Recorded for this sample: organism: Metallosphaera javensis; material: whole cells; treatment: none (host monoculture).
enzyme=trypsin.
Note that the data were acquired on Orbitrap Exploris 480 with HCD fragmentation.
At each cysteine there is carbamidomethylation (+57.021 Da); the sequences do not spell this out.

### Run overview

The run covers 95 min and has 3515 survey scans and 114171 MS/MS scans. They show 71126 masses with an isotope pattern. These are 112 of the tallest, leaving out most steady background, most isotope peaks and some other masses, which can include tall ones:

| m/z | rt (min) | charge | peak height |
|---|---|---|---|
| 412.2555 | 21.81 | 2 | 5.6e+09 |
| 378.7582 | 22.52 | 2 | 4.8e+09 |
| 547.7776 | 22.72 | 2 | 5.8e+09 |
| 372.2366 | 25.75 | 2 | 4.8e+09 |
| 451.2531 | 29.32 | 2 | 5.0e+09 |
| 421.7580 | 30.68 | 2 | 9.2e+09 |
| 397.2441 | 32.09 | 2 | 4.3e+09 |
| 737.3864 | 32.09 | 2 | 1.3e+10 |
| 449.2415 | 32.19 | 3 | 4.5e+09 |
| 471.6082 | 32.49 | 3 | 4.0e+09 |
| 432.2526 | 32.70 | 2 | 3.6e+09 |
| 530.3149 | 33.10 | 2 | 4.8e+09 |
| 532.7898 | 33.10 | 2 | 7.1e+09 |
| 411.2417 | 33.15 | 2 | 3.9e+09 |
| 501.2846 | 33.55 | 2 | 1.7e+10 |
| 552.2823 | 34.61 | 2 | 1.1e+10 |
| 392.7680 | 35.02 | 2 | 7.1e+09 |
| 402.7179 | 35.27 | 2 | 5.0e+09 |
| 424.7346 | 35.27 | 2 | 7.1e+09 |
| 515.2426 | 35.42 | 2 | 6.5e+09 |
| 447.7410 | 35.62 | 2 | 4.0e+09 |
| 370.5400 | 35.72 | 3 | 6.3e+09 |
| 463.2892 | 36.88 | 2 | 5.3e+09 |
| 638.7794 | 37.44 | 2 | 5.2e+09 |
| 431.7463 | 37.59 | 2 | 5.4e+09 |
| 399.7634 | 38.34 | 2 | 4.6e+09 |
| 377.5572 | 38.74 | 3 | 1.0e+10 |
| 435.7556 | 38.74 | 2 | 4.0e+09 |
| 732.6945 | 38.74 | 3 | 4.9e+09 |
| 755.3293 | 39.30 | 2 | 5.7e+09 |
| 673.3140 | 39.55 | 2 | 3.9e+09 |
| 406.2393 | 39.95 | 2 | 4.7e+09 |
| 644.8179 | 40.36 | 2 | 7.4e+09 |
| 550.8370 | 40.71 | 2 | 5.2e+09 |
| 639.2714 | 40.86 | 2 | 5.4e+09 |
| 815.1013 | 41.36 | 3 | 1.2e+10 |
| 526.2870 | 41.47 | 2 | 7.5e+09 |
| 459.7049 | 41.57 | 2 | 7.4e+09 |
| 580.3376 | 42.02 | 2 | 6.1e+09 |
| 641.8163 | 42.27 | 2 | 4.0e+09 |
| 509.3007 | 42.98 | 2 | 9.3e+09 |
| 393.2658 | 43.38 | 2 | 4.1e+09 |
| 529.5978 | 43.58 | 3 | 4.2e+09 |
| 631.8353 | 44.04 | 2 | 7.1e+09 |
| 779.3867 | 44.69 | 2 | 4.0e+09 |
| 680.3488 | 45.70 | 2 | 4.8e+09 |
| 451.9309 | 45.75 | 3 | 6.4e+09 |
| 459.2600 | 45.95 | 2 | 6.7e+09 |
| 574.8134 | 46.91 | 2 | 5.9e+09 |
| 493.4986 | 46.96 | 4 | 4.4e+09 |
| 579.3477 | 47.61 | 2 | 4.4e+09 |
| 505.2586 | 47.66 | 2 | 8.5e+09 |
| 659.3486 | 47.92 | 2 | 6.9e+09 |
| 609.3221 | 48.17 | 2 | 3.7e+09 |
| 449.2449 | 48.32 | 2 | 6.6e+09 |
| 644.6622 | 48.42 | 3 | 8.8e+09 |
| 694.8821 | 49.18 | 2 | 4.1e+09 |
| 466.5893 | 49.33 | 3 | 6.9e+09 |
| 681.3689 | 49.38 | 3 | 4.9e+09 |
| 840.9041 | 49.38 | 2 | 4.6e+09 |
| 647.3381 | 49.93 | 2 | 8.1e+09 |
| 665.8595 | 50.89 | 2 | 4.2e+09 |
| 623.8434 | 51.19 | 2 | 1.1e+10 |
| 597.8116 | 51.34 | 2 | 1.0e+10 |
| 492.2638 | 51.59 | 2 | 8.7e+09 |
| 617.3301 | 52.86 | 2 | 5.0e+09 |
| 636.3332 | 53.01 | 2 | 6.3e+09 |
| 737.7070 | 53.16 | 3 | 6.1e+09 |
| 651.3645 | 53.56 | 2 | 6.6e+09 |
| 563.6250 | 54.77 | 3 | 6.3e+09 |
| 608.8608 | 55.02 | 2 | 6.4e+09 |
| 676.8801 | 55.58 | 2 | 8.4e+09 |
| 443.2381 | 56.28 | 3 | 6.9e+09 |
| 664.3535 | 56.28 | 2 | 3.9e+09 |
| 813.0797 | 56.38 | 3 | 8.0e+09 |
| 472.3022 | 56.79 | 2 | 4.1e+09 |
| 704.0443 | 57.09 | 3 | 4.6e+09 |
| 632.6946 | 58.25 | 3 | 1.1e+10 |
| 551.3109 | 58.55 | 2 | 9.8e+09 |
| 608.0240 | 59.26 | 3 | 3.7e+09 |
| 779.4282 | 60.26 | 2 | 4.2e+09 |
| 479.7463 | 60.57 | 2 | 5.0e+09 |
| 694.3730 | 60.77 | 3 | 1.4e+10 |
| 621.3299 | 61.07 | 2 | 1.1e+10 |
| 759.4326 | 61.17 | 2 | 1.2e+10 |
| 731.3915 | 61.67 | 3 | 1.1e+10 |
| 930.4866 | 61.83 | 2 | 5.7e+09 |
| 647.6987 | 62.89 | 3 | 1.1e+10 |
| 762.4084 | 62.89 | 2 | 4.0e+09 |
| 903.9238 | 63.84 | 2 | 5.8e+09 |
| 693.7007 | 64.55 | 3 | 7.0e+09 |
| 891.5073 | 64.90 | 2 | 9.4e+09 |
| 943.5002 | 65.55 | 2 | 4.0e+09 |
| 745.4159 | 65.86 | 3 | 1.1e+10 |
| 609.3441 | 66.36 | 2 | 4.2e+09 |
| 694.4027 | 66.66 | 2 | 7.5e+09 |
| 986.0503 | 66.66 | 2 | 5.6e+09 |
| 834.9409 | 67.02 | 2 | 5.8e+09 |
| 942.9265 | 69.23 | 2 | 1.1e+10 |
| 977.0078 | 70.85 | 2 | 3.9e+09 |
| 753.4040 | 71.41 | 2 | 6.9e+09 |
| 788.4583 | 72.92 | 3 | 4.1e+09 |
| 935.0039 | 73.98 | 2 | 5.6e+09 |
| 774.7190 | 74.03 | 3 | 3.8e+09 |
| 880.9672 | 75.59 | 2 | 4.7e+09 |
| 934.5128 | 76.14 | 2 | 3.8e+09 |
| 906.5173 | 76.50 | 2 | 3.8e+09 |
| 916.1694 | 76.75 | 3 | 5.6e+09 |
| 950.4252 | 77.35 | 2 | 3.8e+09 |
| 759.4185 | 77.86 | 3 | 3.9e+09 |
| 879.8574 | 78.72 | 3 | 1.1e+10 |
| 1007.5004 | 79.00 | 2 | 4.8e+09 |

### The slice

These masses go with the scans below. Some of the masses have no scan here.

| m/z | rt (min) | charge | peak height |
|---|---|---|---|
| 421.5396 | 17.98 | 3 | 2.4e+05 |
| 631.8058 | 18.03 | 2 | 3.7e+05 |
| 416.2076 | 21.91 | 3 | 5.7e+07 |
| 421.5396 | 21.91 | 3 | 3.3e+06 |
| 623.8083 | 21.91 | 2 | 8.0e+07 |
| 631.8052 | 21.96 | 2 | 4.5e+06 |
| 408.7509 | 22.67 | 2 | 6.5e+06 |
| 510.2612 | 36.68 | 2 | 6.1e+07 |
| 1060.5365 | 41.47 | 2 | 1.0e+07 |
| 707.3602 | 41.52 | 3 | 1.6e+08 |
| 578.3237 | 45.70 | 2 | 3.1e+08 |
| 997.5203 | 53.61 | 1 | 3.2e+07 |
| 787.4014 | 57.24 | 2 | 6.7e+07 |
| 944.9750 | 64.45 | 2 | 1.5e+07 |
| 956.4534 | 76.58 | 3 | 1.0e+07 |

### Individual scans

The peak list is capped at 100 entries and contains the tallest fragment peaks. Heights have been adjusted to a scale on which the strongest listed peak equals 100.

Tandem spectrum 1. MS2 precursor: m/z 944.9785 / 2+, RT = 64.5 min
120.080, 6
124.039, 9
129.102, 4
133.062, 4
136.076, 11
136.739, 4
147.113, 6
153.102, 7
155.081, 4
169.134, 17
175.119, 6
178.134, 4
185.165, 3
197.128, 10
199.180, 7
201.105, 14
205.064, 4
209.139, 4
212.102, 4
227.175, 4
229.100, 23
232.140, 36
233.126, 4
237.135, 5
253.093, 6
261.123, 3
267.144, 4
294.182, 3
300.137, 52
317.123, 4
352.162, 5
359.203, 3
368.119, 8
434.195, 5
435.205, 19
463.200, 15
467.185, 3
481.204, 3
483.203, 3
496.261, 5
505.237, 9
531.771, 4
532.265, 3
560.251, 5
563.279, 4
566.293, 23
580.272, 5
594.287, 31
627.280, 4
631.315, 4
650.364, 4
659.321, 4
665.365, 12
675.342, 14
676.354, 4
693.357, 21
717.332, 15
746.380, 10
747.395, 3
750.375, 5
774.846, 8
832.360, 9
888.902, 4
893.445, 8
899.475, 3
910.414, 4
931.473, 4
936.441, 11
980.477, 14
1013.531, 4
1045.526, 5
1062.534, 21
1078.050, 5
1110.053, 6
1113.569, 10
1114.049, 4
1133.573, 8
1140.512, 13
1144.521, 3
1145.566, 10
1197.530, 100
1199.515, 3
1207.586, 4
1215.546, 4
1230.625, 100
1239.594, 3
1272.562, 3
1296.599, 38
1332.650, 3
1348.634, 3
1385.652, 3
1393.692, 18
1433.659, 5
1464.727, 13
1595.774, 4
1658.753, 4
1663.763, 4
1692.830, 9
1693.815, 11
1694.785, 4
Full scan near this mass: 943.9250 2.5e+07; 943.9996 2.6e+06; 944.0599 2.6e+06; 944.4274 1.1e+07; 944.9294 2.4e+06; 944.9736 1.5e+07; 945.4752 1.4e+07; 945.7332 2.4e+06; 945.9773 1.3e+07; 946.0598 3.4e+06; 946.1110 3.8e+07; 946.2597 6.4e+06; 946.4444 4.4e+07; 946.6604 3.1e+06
Proposed peptide: PVPMAYPAPYSWAVSPR, confident, 99%
Interpreted peaks: 136.076 [immonium Y] | 169.134 [a(2)] | 175.119 [y(1)] | 197.128 [b(2)] | 294.182 [b(3)] | 300.137 [int. PMA] | 359.203 [y(3)] | 463.200 [int. PMAY] | 496.261 [b(5)] | 531.771 [y(9)^2+] | 560.251 [int. PMAYP] | 659.321 [b(6)] | 1062.534 [y(9)] | 1133.573 [y(10)] | 1230.625 [y(11)] | 1393.692 [y(12)] | 1464.727 [y(13)] | 1595.774 [y(14)] | 1692.830 [y(15)]

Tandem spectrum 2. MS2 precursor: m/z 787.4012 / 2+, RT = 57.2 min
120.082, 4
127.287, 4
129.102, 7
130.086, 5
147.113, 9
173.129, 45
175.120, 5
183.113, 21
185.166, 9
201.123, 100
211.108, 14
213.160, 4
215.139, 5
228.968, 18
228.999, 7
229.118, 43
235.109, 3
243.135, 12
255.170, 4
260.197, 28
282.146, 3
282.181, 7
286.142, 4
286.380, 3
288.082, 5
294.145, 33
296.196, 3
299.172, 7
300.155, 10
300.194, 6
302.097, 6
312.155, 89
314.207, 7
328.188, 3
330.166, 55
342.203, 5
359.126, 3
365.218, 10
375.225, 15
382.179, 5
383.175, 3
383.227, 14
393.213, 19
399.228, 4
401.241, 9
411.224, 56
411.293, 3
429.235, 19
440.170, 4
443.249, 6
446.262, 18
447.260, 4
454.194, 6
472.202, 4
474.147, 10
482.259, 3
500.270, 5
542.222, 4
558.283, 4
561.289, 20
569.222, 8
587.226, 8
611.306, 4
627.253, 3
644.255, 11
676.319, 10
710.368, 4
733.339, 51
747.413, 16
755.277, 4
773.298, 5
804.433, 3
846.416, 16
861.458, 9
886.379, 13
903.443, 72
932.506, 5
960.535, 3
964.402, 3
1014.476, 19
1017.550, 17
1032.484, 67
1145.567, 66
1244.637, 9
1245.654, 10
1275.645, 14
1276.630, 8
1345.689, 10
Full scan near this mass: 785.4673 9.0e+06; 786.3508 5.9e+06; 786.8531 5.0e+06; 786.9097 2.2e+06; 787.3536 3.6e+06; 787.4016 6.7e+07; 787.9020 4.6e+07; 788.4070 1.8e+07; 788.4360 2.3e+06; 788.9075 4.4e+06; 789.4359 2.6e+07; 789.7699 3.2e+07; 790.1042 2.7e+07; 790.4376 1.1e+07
Proposed peptide: EVTVIEGLGDDADLK, confident, 99%
Interpreted peaks: 129.102 [y(1)-18] | 130.086 [y(1)-17] | 147.113 [y(1)] | 185.166 [int. VI-28] | 201.123 [a(2)] | 211.108 [b(2)-18] | 213.160 [int. VI] | 215.139 [int. IE-28] | 229.118 [b(2)] | 243.135 [int. IE] | 260.197 [y(2)] | 282.146 [int. IEG-18] | 282.181 [int. VTV-18] | 286.142 [int. LGD] | 288.082 [int. GDD] | 296.196 [int. TVI-18] | 300.155 [int. IEG] | 300.194 [int. VTV] | 302.097 [int. DDA] | 312.155 [b(3)-18] | 314.207 [int. TVI] | 330.166 [b(3)] | 342.203 [int. VIE] | 375.225 [y(3)] | 401.241 [a(4)] | 411.224 [b(4)-18] | 429.235 [b(4)] | 443.249 [int. TVIE] | 446.262 [y(4)] | 561.289 [y(5)] | 676.319 [y(6)] | 710.368 [b(7)-18] | 733.339 [y(7)] | 846.416 [y(8)] | 903.443 [y(9)] | 1014.476 [y(10)-18] | 1032.484 [y(10)] | 1145.567 [y(11)] | 1244.637 [y(12)] | 1345.689 [y(13)]

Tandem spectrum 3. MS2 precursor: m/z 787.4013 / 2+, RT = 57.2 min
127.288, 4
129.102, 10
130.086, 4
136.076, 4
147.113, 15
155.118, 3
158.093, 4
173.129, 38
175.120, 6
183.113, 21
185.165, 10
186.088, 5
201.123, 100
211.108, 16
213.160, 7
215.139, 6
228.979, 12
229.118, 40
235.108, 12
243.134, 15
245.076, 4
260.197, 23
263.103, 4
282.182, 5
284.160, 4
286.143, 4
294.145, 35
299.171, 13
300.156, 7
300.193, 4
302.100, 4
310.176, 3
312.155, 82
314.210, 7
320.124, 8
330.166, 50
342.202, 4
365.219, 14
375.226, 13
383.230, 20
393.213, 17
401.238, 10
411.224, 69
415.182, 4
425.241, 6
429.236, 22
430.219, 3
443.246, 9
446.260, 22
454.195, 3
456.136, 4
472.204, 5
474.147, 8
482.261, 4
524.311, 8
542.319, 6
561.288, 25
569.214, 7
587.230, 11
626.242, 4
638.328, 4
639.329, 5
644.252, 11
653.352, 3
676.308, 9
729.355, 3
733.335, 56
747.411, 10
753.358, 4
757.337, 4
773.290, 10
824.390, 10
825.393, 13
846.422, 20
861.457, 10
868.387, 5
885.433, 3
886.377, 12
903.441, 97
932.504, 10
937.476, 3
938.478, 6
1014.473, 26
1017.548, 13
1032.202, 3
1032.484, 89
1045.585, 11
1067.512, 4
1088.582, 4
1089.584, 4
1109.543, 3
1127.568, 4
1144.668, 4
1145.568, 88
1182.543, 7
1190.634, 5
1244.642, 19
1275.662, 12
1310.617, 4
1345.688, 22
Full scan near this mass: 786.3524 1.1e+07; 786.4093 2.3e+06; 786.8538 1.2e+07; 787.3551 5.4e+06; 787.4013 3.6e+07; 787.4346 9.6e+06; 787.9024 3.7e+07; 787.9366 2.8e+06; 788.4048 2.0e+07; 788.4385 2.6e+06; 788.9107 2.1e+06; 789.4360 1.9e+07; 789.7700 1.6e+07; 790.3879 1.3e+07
The same precursor as scan 2 and at about the same time. The peaks in common include that scan's y(6), y(7), y(8), y(9), y(10), y(11), y(12) and y(13).
Proposed peptide: EVTVIEGLGDDADLK, confident, 99%
Interpreted peaks: 129.102 [y(1)-18] | 130.086 [y(1)-17] | 147.113 [y(1)] | 185.165 [int. VI-28] | 201.123 [a(2)] | 211.108 [b(2)-18] | 213.160 [int. VI] | 215.139 [int. IE-28] | 229.118 [b(2)] | 243.134 [int. IE] | 260.197 [y(2)] | 282.182 [int. VTV-18] | 300.156 [int. IEG] | 300.193 [int. VTV] | 302.100 [int. DDA] | 312.155 [b(3)-18] | 314.210 [int. TVI] | 330.166 [b(3)] | 342.202 [int. VIE] | 375.226 [y(3)] | 401.238 [a(4)] | 411.224 [b(4)-18] | 415.182 [int. DADL] | 429.236 [b(4)] | 446.260 [y(4)] | 524.311 [b(5)-18] | 542.319 [b(5)] | 561.288 [y(5)] | 653.352 [b(6)-18] | 676.308 [y(6)] | 733.335 [y(7)] | 846.422 [y(8)] | 885.433 [y(9)-18] | 903.441 [y(9)] | 1014.473 [y(10)-18] | 1032.484 [y(10)] | 1127.568 [y(11)-18] | 1145.568 [y(11)] | 1244.642 [y(12)] | 1345.688 [y(13)]

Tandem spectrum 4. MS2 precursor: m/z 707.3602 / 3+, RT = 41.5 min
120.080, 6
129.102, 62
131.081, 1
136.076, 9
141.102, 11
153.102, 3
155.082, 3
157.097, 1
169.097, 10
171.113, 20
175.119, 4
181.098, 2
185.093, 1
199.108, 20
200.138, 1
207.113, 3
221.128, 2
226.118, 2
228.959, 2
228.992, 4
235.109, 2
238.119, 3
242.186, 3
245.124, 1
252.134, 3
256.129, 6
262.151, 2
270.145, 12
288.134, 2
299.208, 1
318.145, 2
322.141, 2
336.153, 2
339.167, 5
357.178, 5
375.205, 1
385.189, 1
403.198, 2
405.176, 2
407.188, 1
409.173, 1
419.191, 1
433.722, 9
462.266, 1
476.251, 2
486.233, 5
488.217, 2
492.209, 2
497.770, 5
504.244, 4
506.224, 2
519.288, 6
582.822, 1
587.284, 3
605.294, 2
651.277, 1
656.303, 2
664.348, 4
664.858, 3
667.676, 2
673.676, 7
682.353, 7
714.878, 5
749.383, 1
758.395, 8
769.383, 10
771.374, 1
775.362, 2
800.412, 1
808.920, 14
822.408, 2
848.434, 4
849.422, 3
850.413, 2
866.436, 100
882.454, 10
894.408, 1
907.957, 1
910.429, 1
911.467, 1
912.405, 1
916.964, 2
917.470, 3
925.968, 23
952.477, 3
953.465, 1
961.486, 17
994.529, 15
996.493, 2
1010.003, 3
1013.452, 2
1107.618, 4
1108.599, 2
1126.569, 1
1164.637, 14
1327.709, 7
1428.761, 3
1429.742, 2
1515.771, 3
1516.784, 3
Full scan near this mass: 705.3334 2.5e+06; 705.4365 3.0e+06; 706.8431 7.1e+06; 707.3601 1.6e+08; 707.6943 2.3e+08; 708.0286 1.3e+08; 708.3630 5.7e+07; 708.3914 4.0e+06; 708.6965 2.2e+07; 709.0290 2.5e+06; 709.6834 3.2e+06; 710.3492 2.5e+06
Proposed peptide: TPASFTSTYGLKPSYGTVSR, confident, 99%
Interpreted peaks: 120.080 [immonium F] | 136.076 [immonium Y] | 141.102 [int. PA-28] | 157.097 [int. PS-28] | 169.097 [int. PA] | 171.113 [a(2)] | 175.119 [y(1)] | 181.098 [b(2)-18] | 185.093 [int. PS] | 199.108 [b(2)] | 207.113 [int. SF-28] | 235.109 [int. SF] | 238.119 [int. PAS-18] | 242.186 [int. LK] | 245.124 [y(2)-17] | 252.134 [b(3)-18] | 256.129 [int. PAS] | 262.151 [y(2)] | 270.145 [b(3)] | 299.208 [int. GLK] | 318.145 [int. SFT-18] | 322.141 [int. TYG] | 336.153 [int. SFT] | 339.167 [b(4)-18] | 357.178 [b(4)] | 403.198 [int. PASF] | 405.176 [int. PSYG] | 409.173 [int. STYG] | 433.722 [y(8)^2+] | 462.266 [y(4)] | 476.251 [a(5)] | 486.233 [b(5)-18] | 497.770 [y(9)^2+] | 504.244 [b(5)] | 506.224 [int. PSYGT] | 519.288 [y(5)] | 582.822 [y(11)^2+] | 587.284 [b(6)-18] | 605.294 [b(6)] | 664.348 [y(12)^2+] | 673.676 [y(19)^3+] | 682.353 [y(6)] | 714.878 [y(13)^2+] | 749.383 [y(14)-18^2+] | 758.395 [y(14)^2+] | 769.383 [y(7)] | 775.362 [b(8)-18] | 800.412 [y(15)-17^2+] | 808.920 [y(15)^2+] | 848.434 [y(8)-18] | 866.436 [y(8)] | 882.454 [y(16)^2+] | 916.964 [y(17)-18^2+] | 917.470 [y(17)-18^2+ isotope] | 925.968 [y(17)^2+] | 952.477 [y(18)-18^2+] | 961.486 [y(18)^2+] | 994.529 [y(9)] | 1010.003 [y(19)^2+] | 1013.452 [b(10)] | 1107.618 [y(10)] | 1164.637 [y(11)] | 1327.709 [y(12)] | 1428.761 [y(13)] | 1515.771 [y(14)] | 1516.784 [y(14) isotope]

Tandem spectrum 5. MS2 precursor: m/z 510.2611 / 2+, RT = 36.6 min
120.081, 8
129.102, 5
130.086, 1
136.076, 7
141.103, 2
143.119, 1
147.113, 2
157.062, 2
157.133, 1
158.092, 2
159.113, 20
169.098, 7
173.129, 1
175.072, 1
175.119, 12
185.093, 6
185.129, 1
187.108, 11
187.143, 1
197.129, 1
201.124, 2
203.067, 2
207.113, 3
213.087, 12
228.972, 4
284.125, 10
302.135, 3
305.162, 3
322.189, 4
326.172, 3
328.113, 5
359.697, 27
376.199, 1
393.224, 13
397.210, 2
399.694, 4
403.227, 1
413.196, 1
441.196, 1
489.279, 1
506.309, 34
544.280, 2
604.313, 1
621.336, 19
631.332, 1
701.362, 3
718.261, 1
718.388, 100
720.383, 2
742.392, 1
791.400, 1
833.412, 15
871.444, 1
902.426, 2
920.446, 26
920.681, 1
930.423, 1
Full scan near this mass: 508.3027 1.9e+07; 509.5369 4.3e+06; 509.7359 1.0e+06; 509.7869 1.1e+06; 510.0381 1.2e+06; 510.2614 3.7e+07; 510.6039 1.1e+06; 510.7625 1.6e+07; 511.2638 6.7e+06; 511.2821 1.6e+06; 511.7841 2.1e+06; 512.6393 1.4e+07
Proposed peptide: VSDPDIAFR, confident, 99%
Interpreted peaks: 120.081 [immonium F] | 157.133 [int. IA-28] | 158.092 [y(1)-17] | 159.113 [a(2)] | 169.098 [b(2)-18] | 175.072 [int. SD-28] | 175.119 [y(1)] | 185.093 [int. DP-28] | 185.129 [int. IA] | 187.108 [b(2)] | 203.067 [int. SD] | 213.087 [int. DP] | 284.125 [b(3)-18] | 302.135 [b(3)] | 305.162 [y(2)-17] | 322.189 [y(2)] | 326.172 [int. PDI] | 328.113 [int. DPD] | 359.697 [y(6)^2+] | 376.199 [y(3)-17] | 393.224 [y(3)] | 397.210 [int. PDIA] | 441.196 [int. DPDI] | 489.279 [y(4)-17] | 506.309 [y(4)] | 544.280 [int. PDIAF] | 604.313 [y(5)-17] | 621.336 [y(5)] | 701.362 [y(6)-17] | 718.388 [y(6)] | 833.412 [y(7)] | 920.446 [y(8)]

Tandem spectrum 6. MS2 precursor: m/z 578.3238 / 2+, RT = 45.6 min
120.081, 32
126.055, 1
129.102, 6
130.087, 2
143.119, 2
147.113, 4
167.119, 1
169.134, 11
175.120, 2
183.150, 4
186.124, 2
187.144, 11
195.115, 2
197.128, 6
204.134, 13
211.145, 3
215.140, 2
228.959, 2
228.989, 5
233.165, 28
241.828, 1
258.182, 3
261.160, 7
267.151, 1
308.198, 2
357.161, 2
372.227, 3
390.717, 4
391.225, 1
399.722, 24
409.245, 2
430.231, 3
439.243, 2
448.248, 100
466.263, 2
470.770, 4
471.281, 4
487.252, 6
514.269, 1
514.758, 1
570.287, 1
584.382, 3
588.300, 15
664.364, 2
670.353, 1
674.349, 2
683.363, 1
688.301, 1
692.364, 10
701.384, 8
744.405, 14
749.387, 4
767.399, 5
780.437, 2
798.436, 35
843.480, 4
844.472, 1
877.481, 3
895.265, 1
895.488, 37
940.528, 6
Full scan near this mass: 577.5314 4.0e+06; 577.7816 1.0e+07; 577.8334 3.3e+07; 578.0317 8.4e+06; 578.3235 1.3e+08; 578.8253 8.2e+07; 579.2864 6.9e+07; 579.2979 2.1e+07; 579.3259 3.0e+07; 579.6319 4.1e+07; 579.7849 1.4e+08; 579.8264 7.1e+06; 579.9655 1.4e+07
Proposed peptide: FLPPLTGPEGK, confident, 99%
Interpreted peaks: 120.081 [immonium F] | 129.102 [y(1)-18] | 130.087 [y(1)-17] | 147.113 [y(1)] | 167.119 [int. PP-28] | 183.150 [int. LP-28] | 186.124 [y(2)-18] | 187.144 [int. LT-28] | 195.115 [int. PP] | 197.128 [int. LT-18] | 204.134 [y(2)] | 211.145 [int. LP] | 215.140 [int. LT] | 233.165 [a(2)] | 261.160 [b(2)] | 308.198 [int. LPP] | 390.717 [y(8)-18^2+] | 399.722 [y(8)^2+] | 409.245 [int. PPLT] | 430.231 [y(4)] | 439.243 [y(9)-18^2+] | 448.248 [y(9)^2+] | 466.263 [int. PPLTG] | 487.252 [y(5)] | 570.287 [y(6)-18] | 588.300 [y(6)] | 701.384 [y(7)] | 798.436 [y(8)] | 877.481 [y(9)-18] | 895.488 [y(9)]

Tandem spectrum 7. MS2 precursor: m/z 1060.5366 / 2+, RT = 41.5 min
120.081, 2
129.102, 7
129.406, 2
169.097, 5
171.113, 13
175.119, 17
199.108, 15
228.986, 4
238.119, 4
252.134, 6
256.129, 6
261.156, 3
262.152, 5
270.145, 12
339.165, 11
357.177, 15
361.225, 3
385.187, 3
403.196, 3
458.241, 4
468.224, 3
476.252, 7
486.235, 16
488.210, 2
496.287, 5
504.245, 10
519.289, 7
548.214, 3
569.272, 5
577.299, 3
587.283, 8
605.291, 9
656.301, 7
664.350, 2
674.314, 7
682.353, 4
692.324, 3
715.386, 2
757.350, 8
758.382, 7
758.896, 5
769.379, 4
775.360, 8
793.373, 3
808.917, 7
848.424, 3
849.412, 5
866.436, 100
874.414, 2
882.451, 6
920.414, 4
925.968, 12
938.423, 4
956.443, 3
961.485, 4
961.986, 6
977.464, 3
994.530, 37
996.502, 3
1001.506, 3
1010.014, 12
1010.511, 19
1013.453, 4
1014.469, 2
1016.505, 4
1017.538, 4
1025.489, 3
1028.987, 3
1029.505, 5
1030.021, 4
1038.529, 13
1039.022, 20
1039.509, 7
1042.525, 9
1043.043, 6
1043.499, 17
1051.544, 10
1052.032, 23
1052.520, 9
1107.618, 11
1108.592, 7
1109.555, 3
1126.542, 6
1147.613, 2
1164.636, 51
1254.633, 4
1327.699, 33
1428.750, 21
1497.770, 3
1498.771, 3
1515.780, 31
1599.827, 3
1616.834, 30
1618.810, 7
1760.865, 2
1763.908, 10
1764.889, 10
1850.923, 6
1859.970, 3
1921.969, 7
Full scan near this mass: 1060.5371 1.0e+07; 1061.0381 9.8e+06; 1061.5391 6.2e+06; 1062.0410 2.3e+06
The same neutral mass as scan 4, in a different charge state and at about the same time. The peaks in common include scan 4's y(12)^2+, y(13), y(14), y(15)^2+, y(16)^2+, y(17)^2+, y(18)^2+ and y(19)^2+.
Proposed peptide: TPASFTSTYGLKPSYGTVSR, confident, 99%
Interpreted peaks: 120.081 [immonium F] | 169.097 [int. PA] | 171.113 [a(2)] | 175.119 [y(1)] | 199.108 [b(2)] | 238.119 [int. PAS-18] | 252.134 [b(3)-18] | 256.129 [int. PAS] | 262.152 [y(2)] | 270.145 [b(3)] | 339.165 [b(4)-18] | 357.177 [b(4)] | 403.196 [int. PASF] | 476.252 [a(5)] | 486.235 [b(5)-18] | 504.245 [b(5)] | 519.289 [y(5)] | 577.299 [a(6)] | 587.283 [b(6)-18] | 605.291 [b(6)] | 664.350 [y(12)^2+] | 674.314 [b(7)-18] | 682.353 [y(6)] | 692.324 [b(7)] | 769.379 [y(7)] | 775.360 [b(8)-18] | 793.373 [b(8)] | 808.917 [y(15)^2+] | 848.424 [y(8)-18] | 849.412 [y(8)-17] | 866.436 [y(8)] | 882.451 [y(16)^2+] | 925.968 [y(17)^2+] | 938.423 [b(9)-18] | 956.443 [b(9)] | 961.485 [y(18)^2+] | 961.986 [y(18)^2+ isotope] | 994.530 [y(9)] | 1001.506 [y(19)-17^2+] | 1010.014 [y(19)^2+] | 1010.511 [y(19)^2+ isotope] | 1013.453 [b(10)] | 1052.032 [prec-17^2+] | 1107.618 [y(10)] | 1126.542 [b(11)] | 1147.613 [y(11)-17] | 1164.636 [y(11)] | 1254.633 [b(12)] | 1327.699 [y(12)] | 1428.750 [y(13)] | 1497.770 [y(14)-18] | 1498.771 [y(14)-18 isotope] | 1515.780 [y(14)] | 1616.834 [y(15)] | 1763.908 [y(16)] | 1850.923 [y(17)] | 1921.969 [y(18)]

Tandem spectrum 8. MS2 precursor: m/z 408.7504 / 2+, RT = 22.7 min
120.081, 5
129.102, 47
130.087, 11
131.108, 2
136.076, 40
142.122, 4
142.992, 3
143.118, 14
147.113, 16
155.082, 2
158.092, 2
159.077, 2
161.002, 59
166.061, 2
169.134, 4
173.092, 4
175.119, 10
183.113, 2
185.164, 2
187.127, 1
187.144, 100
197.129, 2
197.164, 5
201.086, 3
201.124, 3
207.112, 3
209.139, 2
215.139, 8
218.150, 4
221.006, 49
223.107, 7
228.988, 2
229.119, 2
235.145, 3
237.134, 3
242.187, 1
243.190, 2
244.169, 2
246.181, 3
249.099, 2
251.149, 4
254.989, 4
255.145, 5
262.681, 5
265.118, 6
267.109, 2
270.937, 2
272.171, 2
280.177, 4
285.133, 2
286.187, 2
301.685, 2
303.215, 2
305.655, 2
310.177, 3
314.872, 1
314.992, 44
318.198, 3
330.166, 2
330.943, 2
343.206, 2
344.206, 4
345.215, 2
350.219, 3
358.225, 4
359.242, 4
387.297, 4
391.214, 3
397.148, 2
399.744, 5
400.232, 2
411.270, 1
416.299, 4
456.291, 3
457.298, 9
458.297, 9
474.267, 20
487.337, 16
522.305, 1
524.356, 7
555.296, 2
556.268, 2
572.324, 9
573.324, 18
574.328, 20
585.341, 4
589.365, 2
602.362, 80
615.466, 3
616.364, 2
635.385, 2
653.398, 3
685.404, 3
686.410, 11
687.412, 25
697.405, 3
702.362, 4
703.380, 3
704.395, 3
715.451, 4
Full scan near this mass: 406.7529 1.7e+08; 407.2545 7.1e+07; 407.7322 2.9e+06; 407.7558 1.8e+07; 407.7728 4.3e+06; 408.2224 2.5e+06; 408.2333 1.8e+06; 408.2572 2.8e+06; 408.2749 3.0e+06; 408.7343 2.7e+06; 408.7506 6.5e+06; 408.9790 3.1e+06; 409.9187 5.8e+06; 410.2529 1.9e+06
Proposed peptide: TIDALRK, confident, 99%
Interpreted peaks: 129.102 [y(1)-18] | 130.087 [y(1)-17] | 147.113 [y(1)] | 187.144 [a(2)] | 197.129 [b(2)-18] | 215.139 [b(2)] | 244.169 [y(4)^2+] | 286.187 [y(2)-17] | 301.685 [y(5)^2+] | 303.215 [y(2)] | 330.166 [b(3)] | 358.225 [y(6)^2+] | 399.744 [prec-18^2+] | 416.299 [y(3)] | 487.337 [y(4)] | 585.341 [y(5)-17] | 602.362 [y(5)] | 715.451 [y(6)]

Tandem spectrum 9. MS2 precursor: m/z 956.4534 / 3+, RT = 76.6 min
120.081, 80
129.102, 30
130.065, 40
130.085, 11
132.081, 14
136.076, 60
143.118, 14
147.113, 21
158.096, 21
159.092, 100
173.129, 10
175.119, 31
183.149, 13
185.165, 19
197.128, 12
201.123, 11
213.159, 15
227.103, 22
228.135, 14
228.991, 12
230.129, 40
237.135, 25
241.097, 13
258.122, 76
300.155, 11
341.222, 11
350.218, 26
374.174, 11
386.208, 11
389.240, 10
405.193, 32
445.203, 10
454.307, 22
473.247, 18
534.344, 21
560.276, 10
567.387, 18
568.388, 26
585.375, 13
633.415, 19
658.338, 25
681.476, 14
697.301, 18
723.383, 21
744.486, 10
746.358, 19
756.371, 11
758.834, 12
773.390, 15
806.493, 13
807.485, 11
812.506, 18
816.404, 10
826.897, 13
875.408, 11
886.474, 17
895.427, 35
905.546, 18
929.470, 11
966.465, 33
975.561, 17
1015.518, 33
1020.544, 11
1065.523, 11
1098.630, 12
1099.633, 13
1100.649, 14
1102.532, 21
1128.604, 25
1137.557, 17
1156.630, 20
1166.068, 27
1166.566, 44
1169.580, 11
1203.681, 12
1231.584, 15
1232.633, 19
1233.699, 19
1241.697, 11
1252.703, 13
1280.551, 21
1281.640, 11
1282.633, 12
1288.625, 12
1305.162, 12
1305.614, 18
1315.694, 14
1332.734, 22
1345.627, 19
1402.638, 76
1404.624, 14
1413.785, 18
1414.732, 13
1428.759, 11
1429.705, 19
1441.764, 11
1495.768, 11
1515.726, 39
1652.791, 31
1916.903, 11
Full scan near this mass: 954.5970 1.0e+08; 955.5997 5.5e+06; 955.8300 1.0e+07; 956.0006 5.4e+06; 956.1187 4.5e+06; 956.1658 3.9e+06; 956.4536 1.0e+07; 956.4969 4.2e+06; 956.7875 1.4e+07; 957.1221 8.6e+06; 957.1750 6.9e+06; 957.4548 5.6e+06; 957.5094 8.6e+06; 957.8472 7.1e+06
Proposed peptide: WAFMGPFLTYHLGGGEGGLEYFFNR picked at isotope +1, confident, 99%
Interpreted peaks: 120.081 [immonium F] | 136.076 [immonium Y] | 159.092 [immonium W] | 175.119 [y(1)] | 228.135 [int. LGG] | 230.129 [a(2)] | 258.122 [b(2)] | 300.155 [int. GLE] | 405.193 [b(3)] | 746.358 [y(5)] | 826.897 [y(15)^2+] | 875.408 [y(6)] | 1102.532 [y(9)] | 1137.557 [y(20)^2+] | 1166.068 [y(21)^2+] | 1166.566 [y(21)^2+ isotope] | 1231.584 [y(10)] | 1345.627 [y(12)] | 1402.638 [y(13)] | 1515.726 [y(14)] | 1652.791 [y(15)] | 1916.903 [y(17)]

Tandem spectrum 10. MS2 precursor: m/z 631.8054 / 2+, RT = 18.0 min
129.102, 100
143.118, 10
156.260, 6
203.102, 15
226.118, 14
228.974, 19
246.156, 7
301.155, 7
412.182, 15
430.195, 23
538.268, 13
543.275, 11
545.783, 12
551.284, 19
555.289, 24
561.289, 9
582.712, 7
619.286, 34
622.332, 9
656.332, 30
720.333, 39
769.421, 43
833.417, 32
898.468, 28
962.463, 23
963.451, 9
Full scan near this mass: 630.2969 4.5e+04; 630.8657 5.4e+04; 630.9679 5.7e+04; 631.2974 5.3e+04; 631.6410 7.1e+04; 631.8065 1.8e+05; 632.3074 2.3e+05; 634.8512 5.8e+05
Proposed peptide: GDKEITPM[+15.9949]EAR, confident, 99%
Interpreted peaks: 246.156 [y(2)] | 301.155 [b(3)] | 412.182 [b(4)-18] | 430.195 [b(4)] | 543.275 [b(5)] | 545.783 [y(9)^2+] | 555.289 [y(5)-64] | 619.286 [y(5)] | 720.333 [y(6)] | 769.421 [y(7)-64] | 833.417 [y(7)] | 898.468 [y(8)-64] | 962.463 [y(8)]

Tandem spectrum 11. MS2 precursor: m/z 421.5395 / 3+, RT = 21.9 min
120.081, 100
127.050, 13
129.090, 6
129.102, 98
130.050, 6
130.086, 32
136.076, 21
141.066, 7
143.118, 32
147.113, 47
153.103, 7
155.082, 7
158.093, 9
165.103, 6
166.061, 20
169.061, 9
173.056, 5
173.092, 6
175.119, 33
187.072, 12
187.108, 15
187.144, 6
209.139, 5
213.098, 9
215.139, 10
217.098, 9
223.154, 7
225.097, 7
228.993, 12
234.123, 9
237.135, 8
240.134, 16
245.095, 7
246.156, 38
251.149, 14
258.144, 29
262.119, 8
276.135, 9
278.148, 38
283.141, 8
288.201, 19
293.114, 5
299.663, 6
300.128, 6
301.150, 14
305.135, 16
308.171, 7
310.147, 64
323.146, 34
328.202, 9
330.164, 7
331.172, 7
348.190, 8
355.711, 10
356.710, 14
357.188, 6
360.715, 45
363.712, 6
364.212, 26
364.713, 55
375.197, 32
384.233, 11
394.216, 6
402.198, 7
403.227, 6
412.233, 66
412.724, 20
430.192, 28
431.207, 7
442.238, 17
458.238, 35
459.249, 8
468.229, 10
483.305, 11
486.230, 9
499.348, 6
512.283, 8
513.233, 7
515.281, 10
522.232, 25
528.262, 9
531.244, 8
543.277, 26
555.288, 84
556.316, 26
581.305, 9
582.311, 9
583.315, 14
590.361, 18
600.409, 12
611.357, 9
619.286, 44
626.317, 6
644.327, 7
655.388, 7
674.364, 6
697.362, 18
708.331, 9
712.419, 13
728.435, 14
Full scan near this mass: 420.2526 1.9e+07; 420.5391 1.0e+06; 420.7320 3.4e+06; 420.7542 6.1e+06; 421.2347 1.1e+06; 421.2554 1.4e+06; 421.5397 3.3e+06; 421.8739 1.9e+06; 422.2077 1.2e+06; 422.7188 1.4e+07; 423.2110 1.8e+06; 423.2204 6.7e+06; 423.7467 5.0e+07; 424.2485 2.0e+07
The same neutral mass as scan 10, in a different charge state, but 4 min later. Shared peaks include scan 10's b(3), b(4), b(5), y(2) and y(5).
Proposed peptide: GDKEITPM[+15.9949]EAR, confident, 99%
Interpreted peaks: 158.093 [y(1)-17] | 173.056 [b(2)] | 175.119 [y(1)] | 246.156 [y(2)] | 278.148 [y(5)-64^2+] | 283.141 [b(3)-18] | 301.150 [b(3)] | 310.147 [y(5)^2+] | 357.188 [y(3)-18] | 375.197 [y(3)] | 402.198 [a(4)] | 430.192 [b(4)] | 458.238 [y(4)-64] | 515.281 [a(5)] | 522.232 [y(4)] | 543.277 [b(5)] | 555.288 [y(5)-64] | 619.286 [y(5)] | 626.317 [b(6)-18] | 644.327 [b(6)]

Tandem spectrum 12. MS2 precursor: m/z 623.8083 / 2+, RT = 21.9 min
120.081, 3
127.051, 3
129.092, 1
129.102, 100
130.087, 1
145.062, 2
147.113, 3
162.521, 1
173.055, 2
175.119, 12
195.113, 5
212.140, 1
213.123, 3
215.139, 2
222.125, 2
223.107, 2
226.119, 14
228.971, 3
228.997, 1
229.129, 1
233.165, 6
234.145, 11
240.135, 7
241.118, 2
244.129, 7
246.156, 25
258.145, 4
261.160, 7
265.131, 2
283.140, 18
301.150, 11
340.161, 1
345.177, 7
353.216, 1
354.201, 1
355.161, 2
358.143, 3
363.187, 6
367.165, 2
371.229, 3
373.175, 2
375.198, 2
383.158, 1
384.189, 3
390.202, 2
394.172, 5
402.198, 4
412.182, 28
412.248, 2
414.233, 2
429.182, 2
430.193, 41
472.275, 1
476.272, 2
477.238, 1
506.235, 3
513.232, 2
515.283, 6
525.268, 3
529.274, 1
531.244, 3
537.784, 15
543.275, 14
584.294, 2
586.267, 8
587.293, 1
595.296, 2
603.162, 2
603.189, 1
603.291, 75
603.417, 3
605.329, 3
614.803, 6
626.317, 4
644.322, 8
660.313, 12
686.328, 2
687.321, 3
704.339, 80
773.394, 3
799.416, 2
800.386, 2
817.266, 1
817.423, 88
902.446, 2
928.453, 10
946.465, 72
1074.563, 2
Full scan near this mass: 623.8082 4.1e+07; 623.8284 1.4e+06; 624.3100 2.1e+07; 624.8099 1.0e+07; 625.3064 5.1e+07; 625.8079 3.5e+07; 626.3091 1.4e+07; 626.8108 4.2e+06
Against scan 10, the neutral mass is about 15.99 Da lighter. The peaks in common include scan 10's b(3), b(4), b(5) and y(2). Moved by the same mass, divided by the ion's charge: that scan's y(5) to 603.291, y(6) to 704.339, y(7) to 817.423, y(8) to 946.465, y(9)^2+ to 537.784.
Proposed peptide: GDKEITPMEAR, confident, 99%
Interpreted peaks: 145.062 [a(2)] | 173.055 [b(2)] | 175.119 [y(1)] | 215.139 [int. IT] | 229.129 [y(2)-17] | 240.135 [int. KE-18] | 244.129 [int. DK] | 246.156 [y(2)] | 258.145 [int. KE] | 283.140 [b(3)-18] | 301.150 [b(3)] | 353.216 [int. KEI-18] | 358.143 [int. PME] | 371.229 [int. KEI] | 375.198 [y(3)] | 402.198 [a(4)] | 412.182 [b(4)-18] | 429.182 [int. PMEA] | 430.193 [b(4)] | 472.275 [int. KEIT] | 506.235 [y(4)] | 515.283 [a(5)] | 525.268 [b(5)-18] | 529.274 [y(9)-17^2+] | 537.784 [y(9)^2+] | 543.275 [b(5)] | 586.267 [y(5)-17] | 595.296 [y(10)^2+] | 603.291 [y(5)] | 614.803 [prec-18^2+] | 626.317 [b(6)-18] | 644.322 [b(6)] | 686.328 [y(6)-18] | 704.339 [y(6)] | 799.416 [y(7)-18] | 817.423 [y(7)] | 928.453 [y(8)-18] | 946.465 [y(8)] | 1074.563 [y(9)]

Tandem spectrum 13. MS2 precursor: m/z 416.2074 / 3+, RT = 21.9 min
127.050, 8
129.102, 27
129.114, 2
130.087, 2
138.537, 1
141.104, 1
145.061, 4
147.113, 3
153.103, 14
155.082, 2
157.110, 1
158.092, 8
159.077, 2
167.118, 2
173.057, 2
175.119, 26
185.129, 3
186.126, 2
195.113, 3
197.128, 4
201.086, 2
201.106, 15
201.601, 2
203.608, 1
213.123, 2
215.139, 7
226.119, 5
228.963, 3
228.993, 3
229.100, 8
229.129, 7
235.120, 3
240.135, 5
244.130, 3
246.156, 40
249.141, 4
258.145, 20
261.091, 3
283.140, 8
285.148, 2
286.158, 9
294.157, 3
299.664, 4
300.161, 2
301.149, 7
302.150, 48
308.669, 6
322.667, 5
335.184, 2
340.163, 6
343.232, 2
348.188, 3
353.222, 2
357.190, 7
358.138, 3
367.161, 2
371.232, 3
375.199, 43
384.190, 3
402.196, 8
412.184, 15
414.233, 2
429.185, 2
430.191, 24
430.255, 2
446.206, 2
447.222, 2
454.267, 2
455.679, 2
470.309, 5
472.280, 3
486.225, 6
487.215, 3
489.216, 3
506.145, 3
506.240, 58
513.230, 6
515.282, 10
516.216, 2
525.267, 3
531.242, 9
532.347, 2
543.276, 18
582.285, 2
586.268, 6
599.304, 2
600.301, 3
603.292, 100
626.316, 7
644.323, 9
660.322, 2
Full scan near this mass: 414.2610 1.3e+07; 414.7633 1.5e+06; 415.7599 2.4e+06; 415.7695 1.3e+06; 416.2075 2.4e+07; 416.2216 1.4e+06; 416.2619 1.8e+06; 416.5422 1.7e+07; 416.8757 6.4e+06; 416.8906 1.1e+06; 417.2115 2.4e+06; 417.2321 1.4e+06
The same neutral mass as scan 12, in a different charge state and at about the same time. Shared peaks include that scan's b(4), b(5), b(6), y(1), y(2), y(3), y(4) and y(5).
Proposed peptide: GDKEITPMEAR, confident, 99%
Interpreted peaks: 129.114 [immonium R] | 145.061 [a(2)] | 157.110 [y(1)-18] | 158.092 [y(1)-17] | 173.057 [b(2)] | 175.119 [y(1)] | 197.128 [int. IT-18] | 201.086 [int. EA] | 201.106 [int. PM-28] | 215.139 [int. IT] | 229.100 [int. PM] | 229.129 [y(2)-17] | 240.135 [int. KE-18] | 244.130 [int. DK] | 246.156 [y(2)] | 258.145 [int. KE] | 261.091 [int. ME] | 283.140 [b(3)-18] | 301.149 [b(3)] | 302.150 [y(5)^2+] | 322.667 [b(6)^2+] | 357.190 [y(3)-18] | 371.232 [int. KEI] | 375.199 [y(3)] | 402.196 [a(4)] | 412.184 [b(4)-18] | 430.191 [b(4)] | 472.280 [int. KEIT] | 489.216 [y(4)-17] | 506.240 [y(4)] | 515.282 [a(5)] | 525.267 [b(5)-18] | 543.276 [b(5)] | 586.268 [y(5)-17] | 603.292 [y(5)] | 626.316 [b(6)-18] | 644.323 [b(6)]

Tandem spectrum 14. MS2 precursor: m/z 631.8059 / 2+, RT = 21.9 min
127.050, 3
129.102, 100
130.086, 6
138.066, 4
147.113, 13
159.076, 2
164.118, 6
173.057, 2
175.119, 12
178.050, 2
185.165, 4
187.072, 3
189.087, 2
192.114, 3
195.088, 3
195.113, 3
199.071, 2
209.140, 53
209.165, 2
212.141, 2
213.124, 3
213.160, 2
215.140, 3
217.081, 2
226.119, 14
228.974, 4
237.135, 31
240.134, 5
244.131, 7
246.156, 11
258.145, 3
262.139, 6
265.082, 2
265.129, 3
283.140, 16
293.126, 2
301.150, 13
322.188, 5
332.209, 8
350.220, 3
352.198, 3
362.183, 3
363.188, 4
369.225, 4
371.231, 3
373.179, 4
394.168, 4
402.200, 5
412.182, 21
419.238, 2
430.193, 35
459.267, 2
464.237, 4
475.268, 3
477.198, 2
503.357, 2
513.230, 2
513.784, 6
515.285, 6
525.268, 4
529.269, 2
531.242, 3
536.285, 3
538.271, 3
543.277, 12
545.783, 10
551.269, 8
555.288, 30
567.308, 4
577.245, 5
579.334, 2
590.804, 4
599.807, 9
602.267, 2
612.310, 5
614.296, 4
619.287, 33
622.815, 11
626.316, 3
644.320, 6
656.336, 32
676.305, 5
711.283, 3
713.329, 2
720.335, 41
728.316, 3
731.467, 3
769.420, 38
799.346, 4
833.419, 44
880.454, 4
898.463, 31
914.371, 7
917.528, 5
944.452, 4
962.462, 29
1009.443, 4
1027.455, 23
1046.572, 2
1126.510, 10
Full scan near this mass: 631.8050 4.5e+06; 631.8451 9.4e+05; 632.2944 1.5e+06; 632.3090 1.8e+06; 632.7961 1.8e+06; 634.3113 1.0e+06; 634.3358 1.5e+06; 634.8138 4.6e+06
Same neutral mass as scan 11, at another charge and at about the same time. Recurring here: scan 11's b(2), b(3), b(4), b(5), b(6), y(1), y(2) and y(5).
Proposed peptide: GDKEITPM[+15.9949]EAR, confident, 99%
Interpreted peaks: 173.057 [b(2)] | 175.119 [y(1)] | 246.156 [y(2)] | 283.140 [b(3)-18] | 301.150 [b(3)] | 362.183 [b(7)-18^2+] | 371.231 [int. KEI] | 402.200 [a(4)] | 412.182 [b(4)-18] | 430.193 [b(4)] | 513.784 [y(9)-64^2+] | 515.285 [a(5)] | 525.268 [b(5)-18] | 543.277 [b(5)] | 545.783 [y(9)^2+] | 555.288 [y(5)-64] | 599.807 [prec-64^2+] | 619.287 [y(5)] | 626.316 [b(6)-18] | 644.320 [b(6)] | 656.336 [y(6)-64] | 720.335 [y(6)] | 769.420 [y(7)-64] | 833.419 [y(7)] | 898.463 [y(8)-64] | 944.452 [y(8)-18] | 962.462 [y(8)]

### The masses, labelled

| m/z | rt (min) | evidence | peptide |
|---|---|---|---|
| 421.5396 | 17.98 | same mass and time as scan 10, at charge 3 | GDKEITPM[+15.9949]EAR |
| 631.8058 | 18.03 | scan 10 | GDKEITPM[+15.9949]EAR |
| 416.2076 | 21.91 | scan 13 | GDKEITPMEAR |
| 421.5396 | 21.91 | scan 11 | GDKEITPM[+15.9949]EAR |
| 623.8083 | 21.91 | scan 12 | GDKEITPMEAR |
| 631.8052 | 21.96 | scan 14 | GDKEITPM[+15.9949]EAR |
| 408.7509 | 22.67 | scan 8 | TIDALRK |
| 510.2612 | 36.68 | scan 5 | VSDPDIAFR |
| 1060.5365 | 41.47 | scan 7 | TPASFTSTYGLKPSYGTVSR |
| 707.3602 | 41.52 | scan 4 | TPASFTSTYGLKPSYGTVSR |
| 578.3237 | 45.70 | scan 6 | FLPPLTGPEGK |
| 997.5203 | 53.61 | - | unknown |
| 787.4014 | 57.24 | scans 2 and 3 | EVTVIEGLGDDADLK |
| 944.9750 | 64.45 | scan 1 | PVPMAYPAPYSWAVSPR |
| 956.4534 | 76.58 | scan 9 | WAFMGPFLTYHLGGGEGGLEYFFNR picked at isotope +1 |